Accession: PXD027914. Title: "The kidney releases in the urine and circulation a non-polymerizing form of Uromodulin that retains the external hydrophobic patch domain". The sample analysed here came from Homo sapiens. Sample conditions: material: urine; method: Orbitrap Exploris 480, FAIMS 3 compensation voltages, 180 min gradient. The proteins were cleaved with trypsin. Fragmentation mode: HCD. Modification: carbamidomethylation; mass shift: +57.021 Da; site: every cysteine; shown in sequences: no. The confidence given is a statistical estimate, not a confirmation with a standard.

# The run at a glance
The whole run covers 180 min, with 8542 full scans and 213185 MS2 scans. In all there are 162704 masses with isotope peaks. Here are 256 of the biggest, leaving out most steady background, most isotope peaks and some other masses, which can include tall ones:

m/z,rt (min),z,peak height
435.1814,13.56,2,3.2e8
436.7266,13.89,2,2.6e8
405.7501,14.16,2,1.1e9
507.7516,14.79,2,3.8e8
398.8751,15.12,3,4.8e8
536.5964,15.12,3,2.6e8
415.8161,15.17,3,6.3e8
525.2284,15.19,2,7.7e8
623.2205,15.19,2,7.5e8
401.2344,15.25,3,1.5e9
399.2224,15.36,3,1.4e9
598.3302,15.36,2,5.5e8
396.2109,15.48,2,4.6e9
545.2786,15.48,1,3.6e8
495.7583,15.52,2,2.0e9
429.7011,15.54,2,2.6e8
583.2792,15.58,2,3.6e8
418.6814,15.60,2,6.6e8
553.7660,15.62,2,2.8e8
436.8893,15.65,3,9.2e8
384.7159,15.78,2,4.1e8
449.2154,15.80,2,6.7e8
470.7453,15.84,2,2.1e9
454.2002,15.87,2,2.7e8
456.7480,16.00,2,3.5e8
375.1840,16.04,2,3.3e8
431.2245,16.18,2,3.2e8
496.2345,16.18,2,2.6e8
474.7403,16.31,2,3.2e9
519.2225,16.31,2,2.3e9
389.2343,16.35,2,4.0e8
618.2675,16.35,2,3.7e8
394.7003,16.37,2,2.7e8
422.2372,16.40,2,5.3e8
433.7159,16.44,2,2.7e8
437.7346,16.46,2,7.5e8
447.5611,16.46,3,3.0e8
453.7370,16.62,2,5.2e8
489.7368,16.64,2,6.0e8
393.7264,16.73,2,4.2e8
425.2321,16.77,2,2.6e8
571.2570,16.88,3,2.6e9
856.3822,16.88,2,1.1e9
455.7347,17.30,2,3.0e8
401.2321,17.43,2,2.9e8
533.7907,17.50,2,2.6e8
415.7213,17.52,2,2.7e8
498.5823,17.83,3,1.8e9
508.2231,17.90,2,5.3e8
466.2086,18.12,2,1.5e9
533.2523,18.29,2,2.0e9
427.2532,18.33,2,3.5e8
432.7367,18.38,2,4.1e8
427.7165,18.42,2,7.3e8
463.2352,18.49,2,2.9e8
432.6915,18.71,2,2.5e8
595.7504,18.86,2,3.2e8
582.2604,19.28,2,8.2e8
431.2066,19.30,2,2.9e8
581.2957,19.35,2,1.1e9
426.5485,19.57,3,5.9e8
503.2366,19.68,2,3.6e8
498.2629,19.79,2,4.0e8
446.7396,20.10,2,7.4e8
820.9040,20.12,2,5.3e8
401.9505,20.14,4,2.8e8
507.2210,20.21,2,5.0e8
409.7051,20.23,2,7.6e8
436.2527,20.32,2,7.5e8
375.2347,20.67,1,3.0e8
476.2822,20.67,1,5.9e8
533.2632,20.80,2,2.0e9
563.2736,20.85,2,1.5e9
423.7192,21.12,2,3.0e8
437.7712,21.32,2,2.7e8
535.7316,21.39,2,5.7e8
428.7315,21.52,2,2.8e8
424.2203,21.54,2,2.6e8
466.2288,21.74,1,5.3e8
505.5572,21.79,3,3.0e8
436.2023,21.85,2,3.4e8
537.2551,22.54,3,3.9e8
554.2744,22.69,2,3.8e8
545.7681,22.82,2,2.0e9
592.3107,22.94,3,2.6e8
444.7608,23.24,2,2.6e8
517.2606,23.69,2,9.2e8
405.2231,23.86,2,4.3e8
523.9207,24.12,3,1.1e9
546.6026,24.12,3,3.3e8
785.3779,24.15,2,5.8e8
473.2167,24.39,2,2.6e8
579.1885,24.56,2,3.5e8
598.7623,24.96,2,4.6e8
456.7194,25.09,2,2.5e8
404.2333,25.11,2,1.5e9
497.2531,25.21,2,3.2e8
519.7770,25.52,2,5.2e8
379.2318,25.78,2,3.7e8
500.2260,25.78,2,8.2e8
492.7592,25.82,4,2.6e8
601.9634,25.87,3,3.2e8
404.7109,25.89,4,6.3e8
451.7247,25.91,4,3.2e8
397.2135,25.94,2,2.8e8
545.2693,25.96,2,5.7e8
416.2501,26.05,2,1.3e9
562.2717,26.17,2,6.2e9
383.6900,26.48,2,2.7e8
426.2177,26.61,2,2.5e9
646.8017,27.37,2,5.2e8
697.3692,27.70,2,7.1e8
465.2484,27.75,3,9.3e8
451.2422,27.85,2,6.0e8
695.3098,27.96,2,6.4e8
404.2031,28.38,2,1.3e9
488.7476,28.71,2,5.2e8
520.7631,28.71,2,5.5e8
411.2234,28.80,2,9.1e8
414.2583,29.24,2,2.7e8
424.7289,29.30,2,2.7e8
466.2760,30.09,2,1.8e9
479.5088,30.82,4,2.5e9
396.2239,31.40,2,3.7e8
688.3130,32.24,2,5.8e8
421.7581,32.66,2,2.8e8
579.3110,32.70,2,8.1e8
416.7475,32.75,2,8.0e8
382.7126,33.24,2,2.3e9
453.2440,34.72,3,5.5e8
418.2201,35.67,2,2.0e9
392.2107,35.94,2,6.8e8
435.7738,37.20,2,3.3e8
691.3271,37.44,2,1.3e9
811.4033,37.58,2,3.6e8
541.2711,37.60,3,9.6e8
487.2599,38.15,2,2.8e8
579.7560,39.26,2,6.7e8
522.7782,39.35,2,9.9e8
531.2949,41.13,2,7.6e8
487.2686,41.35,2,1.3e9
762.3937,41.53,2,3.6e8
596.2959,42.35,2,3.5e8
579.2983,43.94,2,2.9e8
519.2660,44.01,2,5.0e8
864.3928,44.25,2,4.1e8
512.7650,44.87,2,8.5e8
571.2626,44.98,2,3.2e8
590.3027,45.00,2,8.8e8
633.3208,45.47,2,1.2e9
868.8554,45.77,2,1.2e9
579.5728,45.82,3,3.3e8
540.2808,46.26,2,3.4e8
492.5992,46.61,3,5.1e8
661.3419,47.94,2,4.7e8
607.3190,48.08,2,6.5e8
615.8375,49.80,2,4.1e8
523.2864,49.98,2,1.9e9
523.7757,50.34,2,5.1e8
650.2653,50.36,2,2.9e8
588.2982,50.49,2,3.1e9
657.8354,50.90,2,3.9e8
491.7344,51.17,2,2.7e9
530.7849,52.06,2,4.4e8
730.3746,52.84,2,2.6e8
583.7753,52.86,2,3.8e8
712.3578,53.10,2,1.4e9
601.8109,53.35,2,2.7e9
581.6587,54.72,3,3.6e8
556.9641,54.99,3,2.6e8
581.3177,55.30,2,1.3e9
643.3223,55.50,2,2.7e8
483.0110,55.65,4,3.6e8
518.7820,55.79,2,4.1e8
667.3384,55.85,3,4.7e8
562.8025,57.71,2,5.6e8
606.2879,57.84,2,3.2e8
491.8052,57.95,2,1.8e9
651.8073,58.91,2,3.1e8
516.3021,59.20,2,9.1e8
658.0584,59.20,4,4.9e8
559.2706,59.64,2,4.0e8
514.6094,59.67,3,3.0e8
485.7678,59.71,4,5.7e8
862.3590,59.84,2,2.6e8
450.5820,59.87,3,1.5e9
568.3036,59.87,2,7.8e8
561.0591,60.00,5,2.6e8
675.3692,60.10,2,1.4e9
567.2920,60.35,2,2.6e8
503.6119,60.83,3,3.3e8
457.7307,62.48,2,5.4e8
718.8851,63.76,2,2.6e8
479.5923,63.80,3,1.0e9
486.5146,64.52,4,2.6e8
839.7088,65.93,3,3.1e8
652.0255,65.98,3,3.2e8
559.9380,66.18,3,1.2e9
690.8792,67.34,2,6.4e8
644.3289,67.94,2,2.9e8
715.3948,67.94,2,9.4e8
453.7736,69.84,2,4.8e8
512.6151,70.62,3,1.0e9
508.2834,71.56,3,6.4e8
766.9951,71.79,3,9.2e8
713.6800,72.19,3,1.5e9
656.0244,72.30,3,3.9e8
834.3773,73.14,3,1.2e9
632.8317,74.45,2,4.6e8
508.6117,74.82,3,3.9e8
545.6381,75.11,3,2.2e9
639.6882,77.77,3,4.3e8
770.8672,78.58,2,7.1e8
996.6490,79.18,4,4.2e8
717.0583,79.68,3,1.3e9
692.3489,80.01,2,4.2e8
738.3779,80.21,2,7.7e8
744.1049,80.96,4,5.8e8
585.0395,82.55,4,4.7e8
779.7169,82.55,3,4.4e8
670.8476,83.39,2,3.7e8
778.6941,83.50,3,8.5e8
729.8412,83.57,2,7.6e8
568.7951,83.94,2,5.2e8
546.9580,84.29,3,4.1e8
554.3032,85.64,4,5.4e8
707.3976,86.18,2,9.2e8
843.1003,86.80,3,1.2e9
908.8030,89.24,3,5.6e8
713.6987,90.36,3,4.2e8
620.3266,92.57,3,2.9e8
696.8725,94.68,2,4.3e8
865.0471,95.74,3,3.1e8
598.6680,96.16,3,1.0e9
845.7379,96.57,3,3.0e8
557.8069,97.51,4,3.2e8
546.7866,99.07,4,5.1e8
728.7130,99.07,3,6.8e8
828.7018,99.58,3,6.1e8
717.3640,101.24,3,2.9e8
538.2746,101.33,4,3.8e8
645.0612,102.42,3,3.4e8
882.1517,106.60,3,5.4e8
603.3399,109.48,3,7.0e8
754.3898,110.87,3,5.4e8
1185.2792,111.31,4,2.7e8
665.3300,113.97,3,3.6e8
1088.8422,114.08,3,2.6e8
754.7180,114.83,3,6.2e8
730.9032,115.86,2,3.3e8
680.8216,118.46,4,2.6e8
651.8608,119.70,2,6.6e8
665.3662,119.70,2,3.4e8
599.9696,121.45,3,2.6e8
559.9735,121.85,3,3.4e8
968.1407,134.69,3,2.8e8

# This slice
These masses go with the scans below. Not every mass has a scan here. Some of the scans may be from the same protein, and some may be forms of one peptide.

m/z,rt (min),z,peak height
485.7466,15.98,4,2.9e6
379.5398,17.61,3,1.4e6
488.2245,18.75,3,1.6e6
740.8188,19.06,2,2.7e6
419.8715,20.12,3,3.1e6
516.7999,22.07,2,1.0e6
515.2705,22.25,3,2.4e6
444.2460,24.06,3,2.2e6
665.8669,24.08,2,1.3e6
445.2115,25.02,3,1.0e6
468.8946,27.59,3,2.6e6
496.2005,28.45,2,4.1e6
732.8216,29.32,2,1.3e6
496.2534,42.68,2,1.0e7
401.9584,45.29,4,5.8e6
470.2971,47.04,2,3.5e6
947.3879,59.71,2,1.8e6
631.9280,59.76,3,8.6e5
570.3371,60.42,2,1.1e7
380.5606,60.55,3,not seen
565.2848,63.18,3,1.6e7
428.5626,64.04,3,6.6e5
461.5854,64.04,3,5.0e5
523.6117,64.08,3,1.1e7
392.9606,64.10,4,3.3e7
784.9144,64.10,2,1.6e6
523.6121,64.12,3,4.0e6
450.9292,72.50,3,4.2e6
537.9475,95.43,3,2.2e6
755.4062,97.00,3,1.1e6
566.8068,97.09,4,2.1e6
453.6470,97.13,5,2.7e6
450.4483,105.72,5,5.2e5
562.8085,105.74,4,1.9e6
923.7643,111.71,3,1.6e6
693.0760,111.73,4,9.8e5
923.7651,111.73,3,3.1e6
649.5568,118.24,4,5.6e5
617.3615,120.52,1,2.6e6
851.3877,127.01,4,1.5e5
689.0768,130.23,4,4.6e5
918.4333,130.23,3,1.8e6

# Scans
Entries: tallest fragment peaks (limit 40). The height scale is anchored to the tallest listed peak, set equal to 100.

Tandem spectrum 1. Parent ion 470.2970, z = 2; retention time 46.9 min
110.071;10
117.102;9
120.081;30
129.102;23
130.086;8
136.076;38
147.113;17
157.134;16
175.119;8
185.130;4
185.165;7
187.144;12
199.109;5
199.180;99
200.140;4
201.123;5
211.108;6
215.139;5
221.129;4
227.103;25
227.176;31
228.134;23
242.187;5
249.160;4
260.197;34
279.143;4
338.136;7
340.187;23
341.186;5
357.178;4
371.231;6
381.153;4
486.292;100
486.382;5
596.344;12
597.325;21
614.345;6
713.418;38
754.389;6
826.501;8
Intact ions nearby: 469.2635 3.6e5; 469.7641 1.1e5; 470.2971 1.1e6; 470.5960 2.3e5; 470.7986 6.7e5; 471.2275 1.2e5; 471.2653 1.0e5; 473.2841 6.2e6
Best hit: LIVQPELK [very high, 99%]
Identified fragments:
mz,ion
129.102,y1-H2O
130.086,y1-NH3
147.113,y1
199.109,int(PE-CO)
199.180,a2
200.140,int(VQ-CO)
227.103,int(PE)
227.176,b2
228.134,int(VQ)
242.187,y2-H2O
260.197,y2
340.187,int(PEL)
371.231,y3-H2O
486.292,y4
596.344,y5-H2O
597.325,y5-NH3
614.345,y5
713.418,y6
826.501,y7

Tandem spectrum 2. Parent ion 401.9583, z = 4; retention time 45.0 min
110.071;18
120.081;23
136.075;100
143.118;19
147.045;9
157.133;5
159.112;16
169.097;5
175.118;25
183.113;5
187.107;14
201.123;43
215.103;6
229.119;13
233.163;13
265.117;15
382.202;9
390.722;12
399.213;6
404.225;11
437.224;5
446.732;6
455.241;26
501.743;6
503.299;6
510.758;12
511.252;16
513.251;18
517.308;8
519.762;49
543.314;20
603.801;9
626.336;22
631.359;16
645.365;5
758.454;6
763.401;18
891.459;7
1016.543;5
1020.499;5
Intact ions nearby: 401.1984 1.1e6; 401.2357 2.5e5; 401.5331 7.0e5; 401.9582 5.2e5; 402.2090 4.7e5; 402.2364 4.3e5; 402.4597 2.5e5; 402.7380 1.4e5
Best hit: VDLASVEQHINSHR [very high, 99%]
Identified fragments:
mz,ion
110.071,immonium H
175.118,y1
187.107,a2
215.103,b2
382.202,y6 2+
399.213,y3
437.224,y7-H2O 2+
501.743,y8-H2O 2+
510.758,y8 2+
513.251,y4
603.801,b11 2+
626.336,y5
763.401,y6
891.459,y7
1020.499,y8

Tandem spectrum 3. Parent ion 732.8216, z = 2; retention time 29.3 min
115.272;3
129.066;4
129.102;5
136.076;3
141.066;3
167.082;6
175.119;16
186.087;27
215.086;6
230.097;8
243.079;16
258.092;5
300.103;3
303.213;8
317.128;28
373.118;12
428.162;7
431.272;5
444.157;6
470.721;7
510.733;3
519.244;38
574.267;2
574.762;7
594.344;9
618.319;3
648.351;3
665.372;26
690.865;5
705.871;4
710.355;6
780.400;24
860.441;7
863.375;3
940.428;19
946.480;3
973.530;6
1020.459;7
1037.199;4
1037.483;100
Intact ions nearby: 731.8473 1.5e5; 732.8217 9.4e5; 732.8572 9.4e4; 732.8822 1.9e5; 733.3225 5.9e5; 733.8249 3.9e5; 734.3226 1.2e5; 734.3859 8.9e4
Best hit: (pyro)-QMGQPCDAYQKR [very high, 99%]
Identified fragments:
mz,ion
136.076,immonium Y
175.119,y1
186.087,int(GQ)
215.086,a2
230.097,int(PC-CO)
243.079,b2
258.092,int(PC)
300.103,b3
303.213,y2
317.128,int(MGQ)
373.118,int(PCD)
428.162,b4
431.272,y3
444.157,int(PCDA)
470.721,y7 2+
510.733,y8-NH3 2+
519.244,y8 2+
574.267,y9-H2O 2+
574.762,y9-NH3 2+
648.351,y5-NH3
665.372,y5
780.400,y6
940.428,y7
1020.459,y8-NH3
1037.483,y8

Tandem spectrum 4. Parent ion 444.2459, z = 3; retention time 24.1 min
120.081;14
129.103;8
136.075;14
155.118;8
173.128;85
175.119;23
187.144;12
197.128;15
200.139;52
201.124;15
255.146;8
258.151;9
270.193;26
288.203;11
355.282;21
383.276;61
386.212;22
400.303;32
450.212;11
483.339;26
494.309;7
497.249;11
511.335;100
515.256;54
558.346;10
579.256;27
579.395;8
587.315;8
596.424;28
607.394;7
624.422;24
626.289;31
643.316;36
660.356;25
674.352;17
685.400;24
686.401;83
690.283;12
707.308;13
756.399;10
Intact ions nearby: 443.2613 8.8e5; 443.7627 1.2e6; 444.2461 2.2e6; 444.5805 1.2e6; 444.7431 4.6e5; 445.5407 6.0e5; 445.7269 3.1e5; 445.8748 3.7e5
Best hit: RLLQLQEQM(ox)R [very high, 99%]
Identified fragments:
mz,ion
175.119,y1
270.193,b2
355.282,a3
383.276,b3
386.212,y3-CH4SO
450.212,y3
483.339,a4
494.309,b4-NH3
511.335,b4
515.256,y4-CH4SO
579.256,y4
596.424,a5
607.394,b5-NH3
624.422,b5
643.316,y5-CH4SO
690.283,y5-NH3
707.308,y5
756.399,y6-CH4SO

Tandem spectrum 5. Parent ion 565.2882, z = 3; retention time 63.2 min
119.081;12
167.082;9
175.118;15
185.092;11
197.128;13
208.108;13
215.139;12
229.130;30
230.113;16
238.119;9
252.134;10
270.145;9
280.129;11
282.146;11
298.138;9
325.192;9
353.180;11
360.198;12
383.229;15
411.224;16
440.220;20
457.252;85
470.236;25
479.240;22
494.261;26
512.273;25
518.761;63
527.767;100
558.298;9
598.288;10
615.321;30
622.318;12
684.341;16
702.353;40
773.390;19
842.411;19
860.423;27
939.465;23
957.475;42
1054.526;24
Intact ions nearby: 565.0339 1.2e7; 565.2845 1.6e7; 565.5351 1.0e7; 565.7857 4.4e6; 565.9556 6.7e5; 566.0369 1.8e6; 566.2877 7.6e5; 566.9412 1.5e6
Best hit: VPTGGVEEGLLERHSN [low, 45%]; else something else [low, 55%]
Identified fragments:
mz,ion
197.128,b2
518.761,y9-H2O 2+
527.767,y9 2+
622.318,b7-H2O
939.465,b10
1054.526,y9

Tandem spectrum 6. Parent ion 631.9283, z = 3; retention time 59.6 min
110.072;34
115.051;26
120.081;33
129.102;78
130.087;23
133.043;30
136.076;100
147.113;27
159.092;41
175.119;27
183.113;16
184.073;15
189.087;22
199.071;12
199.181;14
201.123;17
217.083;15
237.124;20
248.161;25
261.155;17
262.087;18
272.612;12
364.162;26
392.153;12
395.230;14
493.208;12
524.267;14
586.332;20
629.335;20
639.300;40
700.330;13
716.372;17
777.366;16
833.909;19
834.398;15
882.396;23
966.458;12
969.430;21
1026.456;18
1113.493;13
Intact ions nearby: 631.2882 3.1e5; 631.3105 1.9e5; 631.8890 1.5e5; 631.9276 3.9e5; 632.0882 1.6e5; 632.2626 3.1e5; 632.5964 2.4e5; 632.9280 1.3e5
Best hit: GGGGYTCQSGSGWDEFTK [very high, 99%]
Identified fragments:
mz,ion
115.051,b2
120.081,immonium F
129.102,y1-H2O
130.087,y1-NH3
133.043,immonium C(cam)
136.076,immonium Y
147.113,y1
159.092,immonium W
248.161,y2
262.087,int(TC)
364.162,a5
392.153,b5
395.230,y3
493.208,b6
524.267,y4
639.300,y5
882.396,y7
969.430,y8
1026.456,y9
1113.493,y10

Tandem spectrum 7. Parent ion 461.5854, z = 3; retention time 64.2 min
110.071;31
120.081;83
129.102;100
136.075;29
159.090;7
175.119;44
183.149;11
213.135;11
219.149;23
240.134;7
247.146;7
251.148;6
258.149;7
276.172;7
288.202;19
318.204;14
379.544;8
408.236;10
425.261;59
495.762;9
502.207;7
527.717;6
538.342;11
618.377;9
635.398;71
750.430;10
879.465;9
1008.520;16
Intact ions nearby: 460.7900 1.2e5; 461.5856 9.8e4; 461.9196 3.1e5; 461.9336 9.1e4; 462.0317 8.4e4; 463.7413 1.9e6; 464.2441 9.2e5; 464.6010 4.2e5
Best hit: VFKEEDPIHLR [very high, 99%]
Identified fragments:
mz,ion
110.071,immonium H
120.081,immonium F
175.119,y1
213.135,y3 2+
219.149,a2
247.146,b2
251.148,int(IH)
276.172,int(FK)
288.202,y2
318.204,y5 2+
408.236,y3-NH3
425.261,y3
538.342,y4
618.377,y5-NH3
635.398,y5
750.430,y6
879.465,y7
1008.520,y8

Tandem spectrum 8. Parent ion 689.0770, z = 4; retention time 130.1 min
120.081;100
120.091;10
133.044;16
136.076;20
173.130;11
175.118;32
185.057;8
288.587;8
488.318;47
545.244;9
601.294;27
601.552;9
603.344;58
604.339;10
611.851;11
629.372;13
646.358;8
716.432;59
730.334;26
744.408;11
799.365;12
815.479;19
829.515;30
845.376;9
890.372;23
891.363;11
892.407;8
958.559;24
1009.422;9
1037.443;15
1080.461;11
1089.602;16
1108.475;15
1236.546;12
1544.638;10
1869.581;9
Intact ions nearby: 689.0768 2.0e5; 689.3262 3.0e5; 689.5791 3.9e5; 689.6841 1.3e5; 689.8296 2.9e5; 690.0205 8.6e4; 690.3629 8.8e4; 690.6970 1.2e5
Best hit: SRELDECFAQANDQMEILDSLIR [very high, 99%]
Identified fragments:
mz,ion
120.081,immonium F
133.044,immonium C(cam)
175.118,y1
488.318,y4
601.294,b5
603.344,y5
716.432,y6
730.334,b6
829.515,y7
890.372,b7
958.559,y8
1037.443,b8
1089.602,y9
1108.475,b9
1236.546,b10

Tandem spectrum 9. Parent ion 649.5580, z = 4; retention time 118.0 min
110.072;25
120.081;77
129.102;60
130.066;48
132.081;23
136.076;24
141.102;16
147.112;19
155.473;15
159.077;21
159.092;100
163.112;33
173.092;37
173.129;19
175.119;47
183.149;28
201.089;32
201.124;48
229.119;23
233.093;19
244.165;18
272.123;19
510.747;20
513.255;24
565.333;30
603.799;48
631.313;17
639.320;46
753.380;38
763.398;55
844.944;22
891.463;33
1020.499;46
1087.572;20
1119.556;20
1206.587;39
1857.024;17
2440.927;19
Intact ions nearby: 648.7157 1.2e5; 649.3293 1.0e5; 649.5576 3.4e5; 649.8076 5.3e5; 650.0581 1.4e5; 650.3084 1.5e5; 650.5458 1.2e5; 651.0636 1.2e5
Against scan 2, the neutral mass is about 990.40 Da heavier. Shared peaks include scan 2's y1, y4, y6, y7, y8 and y8 2+.
Best hit: AEMDMVAWGVDLASVEQHINSHR [high, 90%]
Identified fragments:
mz,ion
110.072,immonium H
159.077,int(AS)
159.092,immonium W
173.092,a2
175.119,y1
201.089,b2
201.124,int(DL-CO)
229.119,int(DL)
272.123,int(GVD)
510.747,y8 2+
513.255,y4
603.799,y10 2+
639.320,y11 2+
753.380,y13 2+
763.398,y6
891.463,y7
1020.499,y8
1119.556,y9
1206.587,y10

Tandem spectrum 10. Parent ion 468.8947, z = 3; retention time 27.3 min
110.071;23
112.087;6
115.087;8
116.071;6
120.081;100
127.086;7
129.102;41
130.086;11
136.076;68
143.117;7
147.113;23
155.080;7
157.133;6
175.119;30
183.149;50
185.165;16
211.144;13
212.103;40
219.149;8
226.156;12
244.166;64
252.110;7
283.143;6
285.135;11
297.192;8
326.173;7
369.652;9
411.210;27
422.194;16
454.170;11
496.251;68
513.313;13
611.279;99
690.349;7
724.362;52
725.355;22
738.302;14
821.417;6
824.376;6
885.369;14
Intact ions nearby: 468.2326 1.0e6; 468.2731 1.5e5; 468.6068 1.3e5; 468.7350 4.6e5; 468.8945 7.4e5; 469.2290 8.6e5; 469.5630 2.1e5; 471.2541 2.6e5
Best hit: FHHNSDFYIPK [very high, 99%]
Identified fragments:
mz,ion
110.071,immonium H
120.081,immonium F
129.102,y1-H2O
130.086,y1-NH3
136.076,immonium Y
147.113,y1
226.156,y2-H2O
244.166,y2
285.135,b2
369.652,b6 2+
422.194,b3
454.170,int(HNSD)
738.302,b6
885.369,b7

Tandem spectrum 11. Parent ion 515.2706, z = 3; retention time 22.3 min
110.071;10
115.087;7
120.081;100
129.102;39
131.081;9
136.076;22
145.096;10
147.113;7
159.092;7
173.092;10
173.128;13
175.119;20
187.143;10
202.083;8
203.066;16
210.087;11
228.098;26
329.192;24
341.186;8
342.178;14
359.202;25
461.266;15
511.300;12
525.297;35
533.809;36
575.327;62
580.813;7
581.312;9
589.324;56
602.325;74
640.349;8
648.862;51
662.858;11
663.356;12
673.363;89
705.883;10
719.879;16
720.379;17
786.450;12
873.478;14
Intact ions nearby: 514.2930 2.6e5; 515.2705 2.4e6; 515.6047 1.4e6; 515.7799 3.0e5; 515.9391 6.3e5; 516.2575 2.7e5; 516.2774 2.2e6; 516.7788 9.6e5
Best hit: TARPPLREQQFNS [very high, 99%]
Identified fragments:
mz,ion
120.081,immonium F
145.096,a2
173.092,b2
202.083,y2-H2O
203.066,y2-NH3
329.192,b3
461.266,b8 2+
525.297,b9 2+
580.813,b10-NH3 2+
581.312,b10-NH3 2+ iso1
589.324,b10 2+
662.858,b11 2+
663.356,b11 2+ iso1
719.879,b12 2+
720.379,b12 2+ iso1

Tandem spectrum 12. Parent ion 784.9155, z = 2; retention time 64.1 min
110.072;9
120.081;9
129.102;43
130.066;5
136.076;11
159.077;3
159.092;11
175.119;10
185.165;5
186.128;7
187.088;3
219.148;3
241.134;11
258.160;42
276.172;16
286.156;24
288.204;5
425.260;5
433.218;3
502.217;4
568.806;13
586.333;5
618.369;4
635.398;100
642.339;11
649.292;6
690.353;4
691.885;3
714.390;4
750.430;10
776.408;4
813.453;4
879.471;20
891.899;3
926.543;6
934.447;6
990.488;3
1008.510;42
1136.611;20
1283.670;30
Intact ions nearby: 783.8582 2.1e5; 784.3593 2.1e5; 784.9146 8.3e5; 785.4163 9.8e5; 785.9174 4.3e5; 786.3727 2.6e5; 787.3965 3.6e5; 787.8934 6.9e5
Relative to scan 7, the neutral mass is about 186.08 Da heavier. The peaks in common include that scan's y1, y2, y3, y5, y6, y7 and y8. Shifted by that mass: that scan's b2 to 433.218 (b3 here).
Best hit: WVFKEEDPIHLR [very high, 99%]
Identified fragments:
mz,ion
110.072,immonium H
120.081,immonium F
159.092,immonium W
175.119,y1
258.160,a2
276.172,int(FK)
286.156,b2
288.204,y2
425.260,y3
433.218,b3
502.217,int(KEED)
568.806,y9 2+
618.369,y5-NH3
635.398,y5
642.339,y10 2+
690.353,b5
691.885,y11 2+
750.430,y6
776.408,p-NH3 2+
879.471,y7
934.447,b7
990.488,y8-H2O
1008.510,y8
1136.611,y9
1283.670,y10

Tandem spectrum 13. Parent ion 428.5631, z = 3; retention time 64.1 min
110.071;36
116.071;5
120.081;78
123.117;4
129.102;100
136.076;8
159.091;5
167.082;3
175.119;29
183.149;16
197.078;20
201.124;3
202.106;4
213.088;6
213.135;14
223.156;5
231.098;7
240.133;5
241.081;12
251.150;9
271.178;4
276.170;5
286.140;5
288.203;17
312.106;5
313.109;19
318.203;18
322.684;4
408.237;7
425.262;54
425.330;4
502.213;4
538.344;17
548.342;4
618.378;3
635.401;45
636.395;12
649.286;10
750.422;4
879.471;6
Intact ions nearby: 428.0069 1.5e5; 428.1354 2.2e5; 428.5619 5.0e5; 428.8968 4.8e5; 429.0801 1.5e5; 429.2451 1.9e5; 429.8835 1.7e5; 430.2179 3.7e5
Relative to scan 7, this peptide measures about 99.07 Da lighter. The two peak together, so the shorter may have broken off the longer in the ion source. Shared peaks include scan 7's y2, y3, y3 2+, y4, y5, y5 2+, y6 and y7.
Best hit: FKEEDPIHLR [very high, 98%]
Identified fragments:
mz,ion
110.071,immonium H
120.081,immonium F
175.119,y1
213.088,int(DP)
213.135,y3 2+
223.156,int(IH-CO)
251.150,int(IH)
271.178,y2-NH3
276.170,b2
288.203,y2
318.203,y5 2+
408.237,y3-NH3
425.262,y3
502.213,int(KEED)
538.344,y4
618.378,y5-NH3
635.401,y5
649.286,b5
750.422,y6
879.471,y7

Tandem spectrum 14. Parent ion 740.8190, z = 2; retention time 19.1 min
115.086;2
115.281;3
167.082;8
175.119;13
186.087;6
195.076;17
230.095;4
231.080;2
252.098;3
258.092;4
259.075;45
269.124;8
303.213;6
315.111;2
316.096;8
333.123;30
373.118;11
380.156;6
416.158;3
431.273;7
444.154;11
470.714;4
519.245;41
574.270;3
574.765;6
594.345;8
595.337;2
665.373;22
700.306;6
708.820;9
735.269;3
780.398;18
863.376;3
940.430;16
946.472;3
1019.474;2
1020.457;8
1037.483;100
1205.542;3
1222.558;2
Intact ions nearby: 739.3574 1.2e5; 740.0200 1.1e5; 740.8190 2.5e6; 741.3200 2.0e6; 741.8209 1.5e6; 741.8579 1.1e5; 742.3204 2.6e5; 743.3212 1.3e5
Relative to scan 3, the neutral mass is about 15.99 Da heavier. The peaks in common include that scan's y2, y3, y5, y6, y7, y7 2+, y8 and y8 2+. Shifted by that mass: scan 3's b2 to 259.075, b3 to 316.096, b4 to 444.154.
Best hit: (pyro)-QM(ox)GQPCDAYQKR [very high, 99%]
Identified fragments:
mz,ion
175.119,y1
186.087,int(GQ)
195.076,b2-CH4SO
230.095,int(PC-CO)
231.080,a2
252.098,b3-CH4SO
258.092,int(PC)
259.075,b2
303.213,y2
316.096,b3
333.123,int(M(ox)GQ)
373.118,int(PCD)
380.156,b4-CH4SO
416.158,a4
431.273,y3
444.154,b4
470.714,y7 2+
519.245,y8 2+
574.270,y9-H2O 2+
574.765,y9-NH3 2+
665.373,y5
708.820,p-CH4SO 2+
780.398,y6
940.430,y7
1019.474,y8-H2O
1020.457,y8-NH3
1037.483,y8
1205.542,y10-NH3
1222.558,y10

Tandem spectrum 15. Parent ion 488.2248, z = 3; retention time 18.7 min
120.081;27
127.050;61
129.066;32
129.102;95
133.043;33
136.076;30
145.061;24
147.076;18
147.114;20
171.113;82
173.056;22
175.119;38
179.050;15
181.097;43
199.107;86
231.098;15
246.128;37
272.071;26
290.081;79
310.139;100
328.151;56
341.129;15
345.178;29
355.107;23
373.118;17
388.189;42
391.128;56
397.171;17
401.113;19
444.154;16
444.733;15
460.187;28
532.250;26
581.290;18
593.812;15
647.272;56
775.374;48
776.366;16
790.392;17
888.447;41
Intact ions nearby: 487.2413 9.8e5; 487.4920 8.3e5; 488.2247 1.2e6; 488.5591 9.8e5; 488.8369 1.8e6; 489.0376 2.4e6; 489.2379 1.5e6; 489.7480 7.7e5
Best hit: GDECILKDNNER [very high, 99%]
Identified fragments:
mz,ion
133.043,immonium C(cam)
145.061,a2
173.056,b2
175.119,y1
388.189,y6 2+
444.733,y7 2+
532.250,y4
581.290,y9 2+
647.272,y5
775.374,y6
888.447,y7

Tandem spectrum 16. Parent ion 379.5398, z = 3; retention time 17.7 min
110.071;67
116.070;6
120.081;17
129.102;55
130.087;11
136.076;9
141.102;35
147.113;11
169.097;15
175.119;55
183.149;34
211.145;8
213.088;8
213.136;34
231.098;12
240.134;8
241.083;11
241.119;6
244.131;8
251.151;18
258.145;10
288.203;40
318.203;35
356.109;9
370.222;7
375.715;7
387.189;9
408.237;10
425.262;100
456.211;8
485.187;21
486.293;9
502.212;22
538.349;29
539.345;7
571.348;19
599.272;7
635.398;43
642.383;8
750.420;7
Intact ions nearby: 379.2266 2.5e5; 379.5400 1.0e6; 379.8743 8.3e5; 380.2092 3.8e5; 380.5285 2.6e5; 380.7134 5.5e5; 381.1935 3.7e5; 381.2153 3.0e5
Relative to scan 13, the neutral mass is about 147.07 Da lighter. The peaks in common include that scan's y1, y2, y3, y3 2+, y4, y5, y5 2+ and y6. Shifted by that mass: scan 13's b5 to 502.212 (b4 here).
Best hit: KEEDPIHLR [very high, 99%]
Identified fragments:
mz,ion
110.071,immonium H
175.119,y1
183.149,int(PI-CO)
211.145,int(PI)
213.088,int(DP)
213.136,y3 2+
240.134,b2-H2O
241.119,b2-NH3
251.151,int(IH)
258.145,b2
288.203,y2
318.203,y5 2+
375.715,y6 2+
387.189,b3
408.237,y3-NH3
425.262,y3
485.187,b4-NH3
502.212,b4
538.349,y4
599.272,b5
635.398,y5
750.420,y6

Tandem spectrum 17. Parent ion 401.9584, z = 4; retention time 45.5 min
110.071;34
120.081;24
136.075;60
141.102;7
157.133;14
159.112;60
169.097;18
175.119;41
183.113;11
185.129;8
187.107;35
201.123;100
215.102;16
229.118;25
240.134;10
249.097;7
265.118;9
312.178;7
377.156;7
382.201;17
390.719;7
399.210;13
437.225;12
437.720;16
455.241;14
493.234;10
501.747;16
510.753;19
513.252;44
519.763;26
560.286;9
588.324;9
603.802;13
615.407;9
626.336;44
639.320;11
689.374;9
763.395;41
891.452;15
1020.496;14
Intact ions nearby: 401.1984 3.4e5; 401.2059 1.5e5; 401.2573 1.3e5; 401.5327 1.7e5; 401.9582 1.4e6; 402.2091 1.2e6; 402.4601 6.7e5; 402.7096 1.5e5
Same precursor as scan 2. Recurring here: that scan's y3, y4, y5, y6, y6 2+, y7, y8 and y8 2+.
Best hit: VDLASVEQHINSHR [very high, 99%]
Identified fragments:
mz,ion
110.071,immonium H
157.133,int(LA-CO)
175.119,y1
185.129,int(LA)
187.107,a2
201.123,int(DL-CO)
215.102,b2
229.118,int(DL)
312.178,y2
382.201,y6 2+
399.210,y3
437.225,y7-H2O 2+
437.720,y7-NH3 2+
501.747,y8-H2O 2+
510.753,y8 2+
513.252,y4
560.286,y9 2+
626.336,y5
639.320,y11 2+
763.395,y6
891.452,y7
1020.496,y8

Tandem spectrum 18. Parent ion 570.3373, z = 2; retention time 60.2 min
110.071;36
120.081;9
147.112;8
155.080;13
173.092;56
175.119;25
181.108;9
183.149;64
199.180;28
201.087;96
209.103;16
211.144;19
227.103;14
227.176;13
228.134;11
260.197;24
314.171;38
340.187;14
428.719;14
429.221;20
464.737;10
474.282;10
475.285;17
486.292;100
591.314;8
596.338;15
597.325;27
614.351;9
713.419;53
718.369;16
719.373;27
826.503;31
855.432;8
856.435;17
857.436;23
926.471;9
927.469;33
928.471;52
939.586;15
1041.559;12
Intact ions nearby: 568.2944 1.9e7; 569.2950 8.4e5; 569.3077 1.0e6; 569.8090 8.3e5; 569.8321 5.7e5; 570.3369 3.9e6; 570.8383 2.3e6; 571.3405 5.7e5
Compared with scan 1, this peptide measures about 200.08 Da heavier. Recurring here: scan 1's y1, y2, y4, y5, y6 and y7.
Best hit: AELIVQPELK [very high, 99%]
Identified fragments:
mz,ion
147.112,y1
173.092,a2
199.180,int(LI-CO)
201.087,b2
227.103,int(PE)
227.176,int(LI)
228.134,int(VQ)
260.197,y2
314.171,b3
340.187,int(PEL)
486.292,y4
596.338,y5-H2O
597.325,y5-NH3
614.351,y5
713.419,y6
826.503,y7
939.586,y8

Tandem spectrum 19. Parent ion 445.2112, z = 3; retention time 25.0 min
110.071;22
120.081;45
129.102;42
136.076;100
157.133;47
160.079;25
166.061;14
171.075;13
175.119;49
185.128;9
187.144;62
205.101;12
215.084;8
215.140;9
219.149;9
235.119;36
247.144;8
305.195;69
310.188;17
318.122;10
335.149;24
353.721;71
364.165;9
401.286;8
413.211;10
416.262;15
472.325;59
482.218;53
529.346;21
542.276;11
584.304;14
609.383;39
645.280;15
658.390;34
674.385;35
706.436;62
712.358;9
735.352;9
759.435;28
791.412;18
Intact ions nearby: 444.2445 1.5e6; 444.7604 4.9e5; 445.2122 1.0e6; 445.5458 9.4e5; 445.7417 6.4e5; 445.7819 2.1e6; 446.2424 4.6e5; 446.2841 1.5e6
Best hit: TLKDSGSYFCR [very high, 99%]
Identified fragments:
mz,ion
120.081,immonium F
136.076,immonium Y
175.119,y1
187.144,a2
215.140,b2
318.122,y2-NH3
335.149,y2
482.218,y3
584.304,b6-H2O
645.280,y4

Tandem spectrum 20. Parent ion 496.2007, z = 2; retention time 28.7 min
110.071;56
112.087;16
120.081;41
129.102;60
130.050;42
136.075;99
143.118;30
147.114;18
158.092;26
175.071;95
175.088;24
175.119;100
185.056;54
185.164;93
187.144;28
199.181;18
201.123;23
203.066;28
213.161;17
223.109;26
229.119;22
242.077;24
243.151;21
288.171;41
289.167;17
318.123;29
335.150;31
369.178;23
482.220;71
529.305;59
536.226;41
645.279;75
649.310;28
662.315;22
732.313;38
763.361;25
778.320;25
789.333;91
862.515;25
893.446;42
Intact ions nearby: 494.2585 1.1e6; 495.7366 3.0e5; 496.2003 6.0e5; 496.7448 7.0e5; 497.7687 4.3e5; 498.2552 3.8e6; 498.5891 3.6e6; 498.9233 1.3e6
Compared with scan 19, this peptide measures about 342.22 Da lighter. Recurring here: scan 19's y1, y2, y3 and y4.
Best hit: DSGSYFCR [very high, 99%]
Identified fragments:
mz,ion
112.087,immonium R-NH3
120.081,immonium F
136.075,immonium Y
158.092,y1-NH3
175.071,a2
175.119,y1
185.056,b2-H2O
203.066,b2
242.077,b3-H2O
318.123,y2-NH3
335.150,y2
482.220,y3
645.279,y4
732.313,y5
789.333,y6

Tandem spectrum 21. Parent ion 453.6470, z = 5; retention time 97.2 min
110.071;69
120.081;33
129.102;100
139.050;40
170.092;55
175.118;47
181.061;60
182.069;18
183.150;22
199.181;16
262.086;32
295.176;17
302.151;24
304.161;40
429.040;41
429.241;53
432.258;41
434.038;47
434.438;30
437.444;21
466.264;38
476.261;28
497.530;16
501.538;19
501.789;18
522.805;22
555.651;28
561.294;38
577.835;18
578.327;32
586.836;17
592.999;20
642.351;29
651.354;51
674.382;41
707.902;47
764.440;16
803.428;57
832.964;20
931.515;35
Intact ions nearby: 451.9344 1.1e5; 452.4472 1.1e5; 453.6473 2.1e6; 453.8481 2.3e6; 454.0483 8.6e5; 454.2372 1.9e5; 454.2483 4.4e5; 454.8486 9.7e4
Best hit: NM(ox)PLQHLLEQIKELEKER [very high, 99%]
Identified fragments:
mz,ion
110.071,immonium H
175.118,y1
262.086,b2
304.161,y2
432.258,y3
466.264,y7 2+
476.261,int(PLQH)
522.805,y8 2+
555.651,y13 3+
561.294,y4
577.835,y9-H2O 2+
578.327,y9-NH3 2+
586.836,y9 2+
642.351,y10-H2O 2+
651.354,y10 2+
674.382,y5
707.902,y11 2+
764.440,y12 2+
803.428,y6
832.964,y13 2+
931.515,y7

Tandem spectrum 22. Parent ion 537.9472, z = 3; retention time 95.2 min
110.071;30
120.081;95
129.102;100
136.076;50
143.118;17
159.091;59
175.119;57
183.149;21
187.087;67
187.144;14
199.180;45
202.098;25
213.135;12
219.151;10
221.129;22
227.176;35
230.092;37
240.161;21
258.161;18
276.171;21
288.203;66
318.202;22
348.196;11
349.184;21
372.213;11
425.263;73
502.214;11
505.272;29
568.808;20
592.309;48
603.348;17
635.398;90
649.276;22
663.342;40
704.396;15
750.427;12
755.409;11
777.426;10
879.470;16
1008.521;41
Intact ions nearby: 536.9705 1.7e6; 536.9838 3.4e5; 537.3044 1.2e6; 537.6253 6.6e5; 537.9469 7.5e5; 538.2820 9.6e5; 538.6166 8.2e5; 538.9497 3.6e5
Against scan 12, this peptide measures about 43.00 Da heavier. Shared peaks include that scan's y1, y2, y3, y5, y6, y7, y8 and y9 2+.
Best hit: (carb)-WVFKEEDPIHLR [high, 90%]
Identified fragments:
mz,ion
110.071,immonium H
120.081,immonium F
159.091,immonium W
175.119,y1
202.098,a1
213.135,y3 2+
230.092,b1
276.171,int(FK)
288.203,y2
318.202,y5 2+
425.263,y3
502.214,int(KEED)
568.808,y9 2+
635.398,y5
750.427,y6
879.470,y7
1008.521,y8

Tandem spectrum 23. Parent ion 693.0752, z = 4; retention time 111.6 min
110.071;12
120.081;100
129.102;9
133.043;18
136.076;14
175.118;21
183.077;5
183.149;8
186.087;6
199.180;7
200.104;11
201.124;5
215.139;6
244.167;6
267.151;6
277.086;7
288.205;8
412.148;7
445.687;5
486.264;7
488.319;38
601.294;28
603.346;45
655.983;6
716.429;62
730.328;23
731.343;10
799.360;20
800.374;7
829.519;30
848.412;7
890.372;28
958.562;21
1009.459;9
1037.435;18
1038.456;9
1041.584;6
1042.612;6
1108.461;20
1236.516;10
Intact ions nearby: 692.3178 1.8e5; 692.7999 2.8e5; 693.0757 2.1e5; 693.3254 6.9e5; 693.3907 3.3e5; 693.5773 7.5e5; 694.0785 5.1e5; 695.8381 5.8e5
Relative to scan 8, this peptide measures about 15.99 Da heavier. Recurring here: scan 8's b8, b9, y1, y4, y5, y6, y7 and y8.
Best hit: SRELDECFAQANDQM(ox)EILDSLIR [very high, 99%]
Identified fragments:
mz,ion
120.081,immonium F
133.043,immonium C(cam)
175.118,y1
186.087,int(AN)
200.104,int(AQ)
201.124,int(SL)
277.086,int(M(ox)E)
288.205,y2
445.687,b7 2+
486.264,b4
488.319,y4
601.294,b5
603.346,y5
716.429,y6
730.328,b6
829.519,y7
890.372,b7
958.562,y8
1037.435,b8
1108.461,b9
1236.516,b10

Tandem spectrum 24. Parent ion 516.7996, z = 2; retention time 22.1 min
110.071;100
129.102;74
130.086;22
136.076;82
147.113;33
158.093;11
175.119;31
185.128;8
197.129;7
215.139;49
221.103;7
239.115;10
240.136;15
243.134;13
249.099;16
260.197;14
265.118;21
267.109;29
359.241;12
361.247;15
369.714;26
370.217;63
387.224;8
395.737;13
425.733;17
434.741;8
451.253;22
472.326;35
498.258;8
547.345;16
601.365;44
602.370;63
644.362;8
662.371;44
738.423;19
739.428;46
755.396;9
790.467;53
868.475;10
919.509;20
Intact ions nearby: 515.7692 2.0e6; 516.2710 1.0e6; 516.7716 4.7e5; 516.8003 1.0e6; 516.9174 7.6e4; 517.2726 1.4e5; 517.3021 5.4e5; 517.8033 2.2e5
Best hit: LEKDSVTLK [very high, 99%]
Identified fragments:
mz,ion
129.102,y1-H2O
130.086,y1-NH3
147.113,y1
215.139,a2
243.134,b2
260.197,y2
361.247,y3
387.224,y7-NH3 2+
395.737,y7 2+
434.741,b8-H2O 2+
451.253,y8-H2O 2+
547.345,y5
644.362,y6-H2O
662.371,y6
755.396,b7-H2O
790.467,y7
868.475,b8-H2O
919.509,y8

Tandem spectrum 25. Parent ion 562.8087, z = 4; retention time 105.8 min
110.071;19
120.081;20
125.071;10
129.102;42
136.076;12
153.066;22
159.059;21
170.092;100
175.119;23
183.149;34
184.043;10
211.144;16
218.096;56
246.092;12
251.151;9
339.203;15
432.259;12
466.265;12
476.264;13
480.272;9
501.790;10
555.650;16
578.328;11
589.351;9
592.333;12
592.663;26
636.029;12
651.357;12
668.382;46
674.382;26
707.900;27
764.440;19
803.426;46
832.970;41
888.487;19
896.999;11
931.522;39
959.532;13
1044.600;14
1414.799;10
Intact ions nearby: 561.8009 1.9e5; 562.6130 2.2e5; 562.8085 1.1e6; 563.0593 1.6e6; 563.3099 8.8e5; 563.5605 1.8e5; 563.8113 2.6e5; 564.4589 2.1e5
Compared with scan 21, this peptide measures about 15.99 Da lighter. Recurring here: scan 21's y6, y7, y7 2+, y10 2+, y11 2+, y12 2+, y13 2+ and y13 3+. Moved by the same mass: that scan's b2 to 246.092.
Best hit: NMPLQHLLEQIKELEKER [very high, 99%]
Identified fragments:
mz,ion
110.071,immonium H
175.119,y1
183.149,int(PL-CO)
211.144,int(PL)
218.096,a2
246.092,b2
251.151,int(HL)
339.203,int(PLQ)
432.259,y3
466.265,y7 2+
476.264,int(PLQH)
555.650,y13 3+
578.328,y9-NH3 2+
636.029,y15 3+
651.357,y10 2+
668.382,y16 3+
674.382,y5
707.900,y11 2+
764.440,y12 2+
803.426,y6
832.970,y13 2+
888.487,y14-NH3 2+
896.999,y14 2+
931.522,y7
1044.600,y8
1414.799,y11

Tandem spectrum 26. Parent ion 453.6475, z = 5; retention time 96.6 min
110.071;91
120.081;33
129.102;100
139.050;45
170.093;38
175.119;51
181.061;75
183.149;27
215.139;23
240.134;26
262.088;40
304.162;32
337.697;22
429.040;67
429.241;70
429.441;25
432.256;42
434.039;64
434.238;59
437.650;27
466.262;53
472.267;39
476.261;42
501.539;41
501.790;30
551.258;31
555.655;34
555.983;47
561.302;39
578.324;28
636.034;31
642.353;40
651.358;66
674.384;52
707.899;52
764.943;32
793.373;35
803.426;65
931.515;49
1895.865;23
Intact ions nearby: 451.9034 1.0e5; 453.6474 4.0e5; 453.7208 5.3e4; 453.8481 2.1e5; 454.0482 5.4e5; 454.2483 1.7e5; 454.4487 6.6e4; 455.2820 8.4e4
Same precursor as scan 21. The peaks in common include scan 21's y4, y5, y6, y7, y7 2+, y10 2+, y11 2+ and y13 3+.
Best hit: NM(ox)PLQHLLEQIKELEKER [very high, 99%]
Identified fragments:
mz,ion
110.071,immonium H
175.119,y1
262.088,b2
304.162,y2
337.697,y5 2+
432.256,y3
466.262,y7 2+
472.267,y11 3+
476.261,int(PLQH)
555.655,y13 3+
561.302,y4
578.324,y9-NH3 2+
636.034,y15 3+
642.353,y10-H2O 2+
651.358,y10 2+
674.384,y5
707.899,y11 2+
803.426,y6
931.515,y7

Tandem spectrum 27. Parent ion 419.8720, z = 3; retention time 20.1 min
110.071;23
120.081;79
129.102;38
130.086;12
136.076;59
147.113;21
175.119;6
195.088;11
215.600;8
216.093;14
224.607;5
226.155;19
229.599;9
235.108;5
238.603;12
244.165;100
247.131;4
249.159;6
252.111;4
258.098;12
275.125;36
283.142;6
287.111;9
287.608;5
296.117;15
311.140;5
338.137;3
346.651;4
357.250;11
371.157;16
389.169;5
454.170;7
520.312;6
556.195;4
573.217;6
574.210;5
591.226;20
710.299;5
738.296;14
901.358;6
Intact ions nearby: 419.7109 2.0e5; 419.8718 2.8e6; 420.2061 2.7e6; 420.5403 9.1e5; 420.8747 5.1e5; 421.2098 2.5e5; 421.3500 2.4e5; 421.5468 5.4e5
Against scan 10, this peptide measures about 147.07 Da lighter. Recurring here: that scan's y1 and y2. Shifted by that mass, divided by the ion's charge: that scan's b3 to 275.125 (b2 here), b6 to 591.226 (b5 here), b6 2+ to 296.117 (b5 2+ here), b7 to 738.296 (b6 here).
Best hit: HHNSDFYIPK [very high, 99%]
Identified fragments:
mz,ion
110.071,immonium H
120.081,immonium F
129.102,y1-H2O
130.086,y1-NH3
136.076,immonium Y
147.113,y1
195.088,b3 2+
226.155,y2-H2O
229.599,b4-H2O 2+
238.603,b4 2+
244.165,y2
247.131,a2
252.111,int(HN)
275.125,b2
283.142,int(FY-CO)
287.111,b5-H2O 2+
296.117,b5 2+
311.140,int(FY)
357.250,y3
371.157,b3-H2O
389.169,b3
454.170,int(HNSD)
520.312,y4
573.217,b5-H2O
591.226,b5
710.299,a6
738.296,b6
901.358,b7

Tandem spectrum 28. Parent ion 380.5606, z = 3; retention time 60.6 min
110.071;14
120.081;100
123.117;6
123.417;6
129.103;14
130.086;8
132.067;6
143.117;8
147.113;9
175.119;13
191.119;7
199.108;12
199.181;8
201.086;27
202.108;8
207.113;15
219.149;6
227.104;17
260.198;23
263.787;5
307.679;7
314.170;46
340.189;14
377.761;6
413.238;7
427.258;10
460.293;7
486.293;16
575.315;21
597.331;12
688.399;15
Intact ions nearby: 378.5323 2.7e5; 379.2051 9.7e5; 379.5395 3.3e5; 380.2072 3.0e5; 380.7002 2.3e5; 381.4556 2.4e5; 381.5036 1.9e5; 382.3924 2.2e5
The same neutral mass as scan 18, in a different charge state and at about the same time. Recurring here: scan 18's b2, b3, y1, y2 and y4.
Best hit: AELIVQPELK [very high, 99%]
Identified fragments:
mz,ion
129.103,y1-H2O
130.086,y1-NH3
147.113,y1
201.086,b2
260.198,y2
307.679,y5 2+
314.170,b3
340.189,int(PEL)
427.258,b4
486.293,y4
597.331,y5-NH3

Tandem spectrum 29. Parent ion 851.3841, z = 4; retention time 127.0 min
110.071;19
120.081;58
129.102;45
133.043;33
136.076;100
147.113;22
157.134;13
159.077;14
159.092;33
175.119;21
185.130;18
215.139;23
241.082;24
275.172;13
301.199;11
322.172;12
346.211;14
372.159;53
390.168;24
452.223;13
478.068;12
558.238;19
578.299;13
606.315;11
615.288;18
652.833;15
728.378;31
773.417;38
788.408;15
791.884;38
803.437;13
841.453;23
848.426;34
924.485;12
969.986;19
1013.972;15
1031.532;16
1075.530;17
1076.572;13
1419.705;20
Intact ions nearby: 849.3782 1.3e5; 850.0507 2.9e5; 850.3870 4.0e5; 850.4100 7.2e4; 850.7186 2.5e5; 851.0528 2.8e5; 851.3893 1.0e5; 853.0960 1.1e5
Best hit: EIM(ox)WINDCEEEELLYDWSDKNTNIAQK [high, 90%]
Identified fragments:
mz,ion
129.102,y1-H2O
133.043,immonium C(cam)
136.076,immonium Y
147.113,y1
157.134,int(IA-CO)
159.092,immonium W
185.130,int(IA)
215.139,a2
275.172,y2
346.211,y3
372.159,b3-H2O
390.168,b3
558.238,b4-H2O
652.833,y11 2+
791.884,y13 2+
848.426,y14 2+
1031.532,y9
1419.705,y12

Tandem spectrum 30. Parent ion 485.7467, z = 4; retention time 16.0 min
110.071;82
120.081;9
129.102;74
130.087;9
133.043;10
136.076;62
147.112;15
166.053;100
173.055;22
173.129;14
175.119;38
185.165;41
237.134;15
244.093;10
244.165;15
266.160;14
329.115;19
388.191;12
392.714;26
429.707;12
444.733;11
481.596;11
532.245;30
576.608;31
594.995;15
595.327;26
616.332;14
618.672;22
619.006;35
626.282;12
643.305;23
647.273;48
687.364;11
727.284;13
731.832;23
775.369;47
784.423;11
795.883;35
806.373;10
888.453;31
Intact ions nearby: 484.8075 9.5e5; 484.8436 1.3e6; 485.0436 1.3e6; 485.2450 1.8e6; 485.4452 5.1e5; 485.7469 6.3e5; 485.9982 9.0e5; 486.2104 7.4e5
Relative to scan 15, this peptide measures about 477.31 Da heavier. Recurring here: that scan's y1, y4, y5, y6, y6 2+, y7 and y7 2+.
Best hit: IVHKGDECILKDNNER [very high, 99%]
Identified fragments:
mz,ion
110.071,immonium H
133.043,immonium C(cam)
173.055,int(GD)
175.119,y1
185.165,a2
237.134,int(VH)
244.093,int(NE)
266.160,int(HK)
388.191,y6 2+
444.733,y7 2+
532.245,y4
576.608,y14 3+
647.273,y5
731.832,y12 2+
775.369,y6
795.883,y13 2+
888.453,y7

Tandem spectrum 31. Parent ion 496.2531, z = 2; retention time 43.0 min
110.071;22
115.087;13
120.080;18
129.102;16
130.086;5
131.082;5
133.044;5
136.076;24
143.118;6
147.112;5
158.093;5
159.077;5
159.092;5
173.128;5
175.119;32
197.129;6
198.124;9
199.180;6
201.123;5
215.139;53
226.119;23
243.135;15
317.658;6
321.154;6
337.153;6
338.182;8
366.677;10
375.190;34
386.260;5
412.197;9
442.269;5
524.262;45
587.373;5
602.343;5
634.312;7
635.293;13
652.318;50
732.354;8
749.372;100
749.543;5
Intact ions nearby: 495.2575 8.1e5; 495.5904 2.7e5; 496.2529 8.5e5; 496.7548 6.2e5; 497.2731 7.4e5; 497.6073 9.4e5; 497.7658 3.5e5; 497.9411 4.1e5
Best hit: LEPQWYR [very high, 99%]
Identified fragments:
mz,ion
136.076,immonium Y
158.093,y1-NH3
159.092,immonium W
175.119,y1
198.124,int(PQ-CO)
215.139,a2
226.119,int(PQ)
243.135,b2
321.154,y2-NH3
338.182,y2
366.677,y5-NH3 2+
375.190,y5 2+
412.197,int(PQW)
524.262,y3
634.312,y4-H2O
635.293,y4-NH3
652.318,y4
749.372,y5

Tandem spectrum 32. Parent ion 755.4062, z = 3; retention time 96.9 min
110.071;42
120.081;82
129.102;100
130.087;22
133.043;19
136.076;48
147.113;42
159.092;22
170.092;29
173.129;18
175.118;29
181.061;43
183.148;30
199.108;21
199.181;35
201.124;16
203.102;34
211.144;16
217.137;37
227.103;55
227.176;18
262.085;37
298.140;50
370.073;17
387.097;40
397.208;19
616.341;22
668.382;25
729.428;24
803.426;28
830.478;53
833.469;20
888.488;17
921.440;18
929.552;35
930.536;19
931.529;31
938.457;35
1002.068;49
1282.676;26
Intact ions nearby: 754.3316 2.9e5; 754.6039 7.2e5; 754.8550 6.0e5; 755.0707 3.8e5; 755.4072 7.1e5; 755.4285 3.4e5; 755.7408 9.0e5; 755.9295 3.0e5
The same neutral mass as scan 21, in a different charge state and at about the same time. Shared peaks include that scan's b2, y1, y6 and y7.
Best hit: NM(ox)PLQHLLEQIKELEKER [low, 60%]; else something else [low, 40%]
Identified fragments:
mz,ion
110.071,immonium H
175.118,y1
262.085,b2
668.382,y16 3+
803.426,y6
888.488,y14-NH3 2+
931.529,y7
1002.068,y16 2+

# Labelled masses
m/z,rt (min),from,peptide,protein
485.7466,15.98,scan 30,IVHKGDECILKDNNER,DSP
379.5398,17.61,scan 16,KEEDPIHLR,FCGR3A (or a close relative)
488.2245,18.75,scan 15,GDECILKDNNER,DSP
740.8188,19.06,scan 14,(pyro)-QM(ox)GQPCDAYQKR,DSP
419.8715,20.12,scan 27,HHNSDFYIPK,FCGR3A
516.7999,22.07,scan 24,LEKDSVTLK,FCGR3A (or a close relative)
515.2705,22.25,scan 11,TARPPLREQQFNS,-
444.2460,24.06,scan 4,RLLQLQEQM(ox)R,DSP
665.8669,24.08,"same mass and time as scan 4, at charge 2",RLLQLQEQM(ox)R,DSP
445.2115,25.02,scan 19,TLKDSGSYFCR,FCGR3A (or a close relative)
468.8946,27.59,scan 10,FHHNSDFYIPK,FCGR3A
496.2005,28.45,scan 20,DSGSYFCR,FCGR3A (or a close relative)
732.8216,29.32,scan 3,(pyro)-QMGQPCDAYQKR,DSP
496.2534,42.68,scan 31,LEPQWYR,FCGR3A
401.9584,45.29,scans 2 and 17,VDLASVEQHINSHR,DSP
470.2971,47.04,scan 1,LIVQPELK,DSP
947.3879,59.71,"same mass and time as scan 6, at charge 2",GGGGYTCQSGSGWDEFTK,DSP
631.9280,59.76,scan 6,GGGGYTCQSGSGWDEFTK,DSP
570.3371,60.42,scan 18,AELIVQPELK,DSP
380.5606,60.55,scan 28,AELIVQPELK,DSP
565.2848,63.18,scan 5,VPTGGVEEGLLERHSN (only a guess),"Immunoglobulin delta heavy chain (P0DOX3) (or a close relative), if the peptide is right"
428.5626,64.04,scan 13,FKEEDPIHLR,FCGR3A (or a close relative)
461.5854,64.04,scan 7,VFKEEDPIHLR,FCGR3A (or a close relative)
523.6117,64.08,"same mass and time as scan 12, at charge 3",WVFKEEDPIHLR,FCGR3A (or a close relative)
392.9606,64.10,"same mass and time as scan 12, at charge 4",WVFKEEDPIHLR,FCGR3A (or a close relative)
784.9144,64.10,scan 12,WVFKEEDPIHLR,FCGR3A (or a close relative)
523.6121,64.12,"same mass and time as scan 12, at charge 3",WVFKEEDPIHLR,FCGR3A (or a close relative)
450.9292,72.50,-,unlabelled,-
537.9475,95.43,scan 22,(carb)-WVFKEEDPIHLR,FCGR3A (or a close relative)
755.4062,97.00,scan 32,NM(ox)PLQHLLEQIKELEKER (uncertain),"DSP, if the peptide is right"
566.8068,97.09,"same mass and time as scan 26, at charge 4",NM(ox)PLQHLLEQIKELEKER,DSP
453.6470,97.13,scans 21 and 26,NM(ox)PLQHLLEQIKELEKER,DSP
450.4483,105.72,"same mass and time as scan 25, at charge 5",NMPLQHLLEQIKELEKER,DSP
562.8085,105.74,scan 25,NMPLQHLLEQIKELEKER,DSP
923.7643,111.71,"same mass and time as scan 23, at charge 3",SRELDECFAQANDQM(ox)EILDSLIR,DSP
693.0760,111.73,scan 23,SRELDECFAQANDQM(ox)EILDSLIR,DSP
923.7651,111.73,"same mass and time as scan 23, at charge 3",SRELDECFAQANDQM(ox)EILDSLIR,DSP
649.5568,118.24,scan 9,AEMDMVAWGVDLASVEQHINSHR,DSP
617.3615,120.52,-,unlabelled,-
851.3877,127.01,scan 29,EIM(ox)WINDCEEEELLYDWSDKNTNIAQK,DSP
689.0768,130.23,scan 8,SRELDECFAQANDQMEILDSLIR,DSP
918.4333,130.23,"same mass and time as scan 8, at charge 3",SRELDECFAQANDQMEILDSLIR,DSP

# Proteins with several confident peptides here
- Scans 1, 2, 3, 4, 6, 8, 9, 14, 15, 17, 18, 21, 23, 25, 26, 28, 29 and 30: 12 peptides of Desmoplakin (DSP, P15924). These scans cover residues 85-94, 104-126, 130-150, 168-185, 200-222, 282-308, 408-425 and 475-490 of its 2871 residues. Scan 32 may belong here too.
- Scans 7, 10, 12, 13, 16, 19, 20, 22, 24, 27 and 31: 10 peptides of Low affinity immunoglobulin gamma Fc region receptor III-A (FCGR3A, P08637). These scans cover residues 30-36, 38-46, 116-127, 151-161 and 163-173 of its 254 residues. 7 of the peptides could also come from a close relative.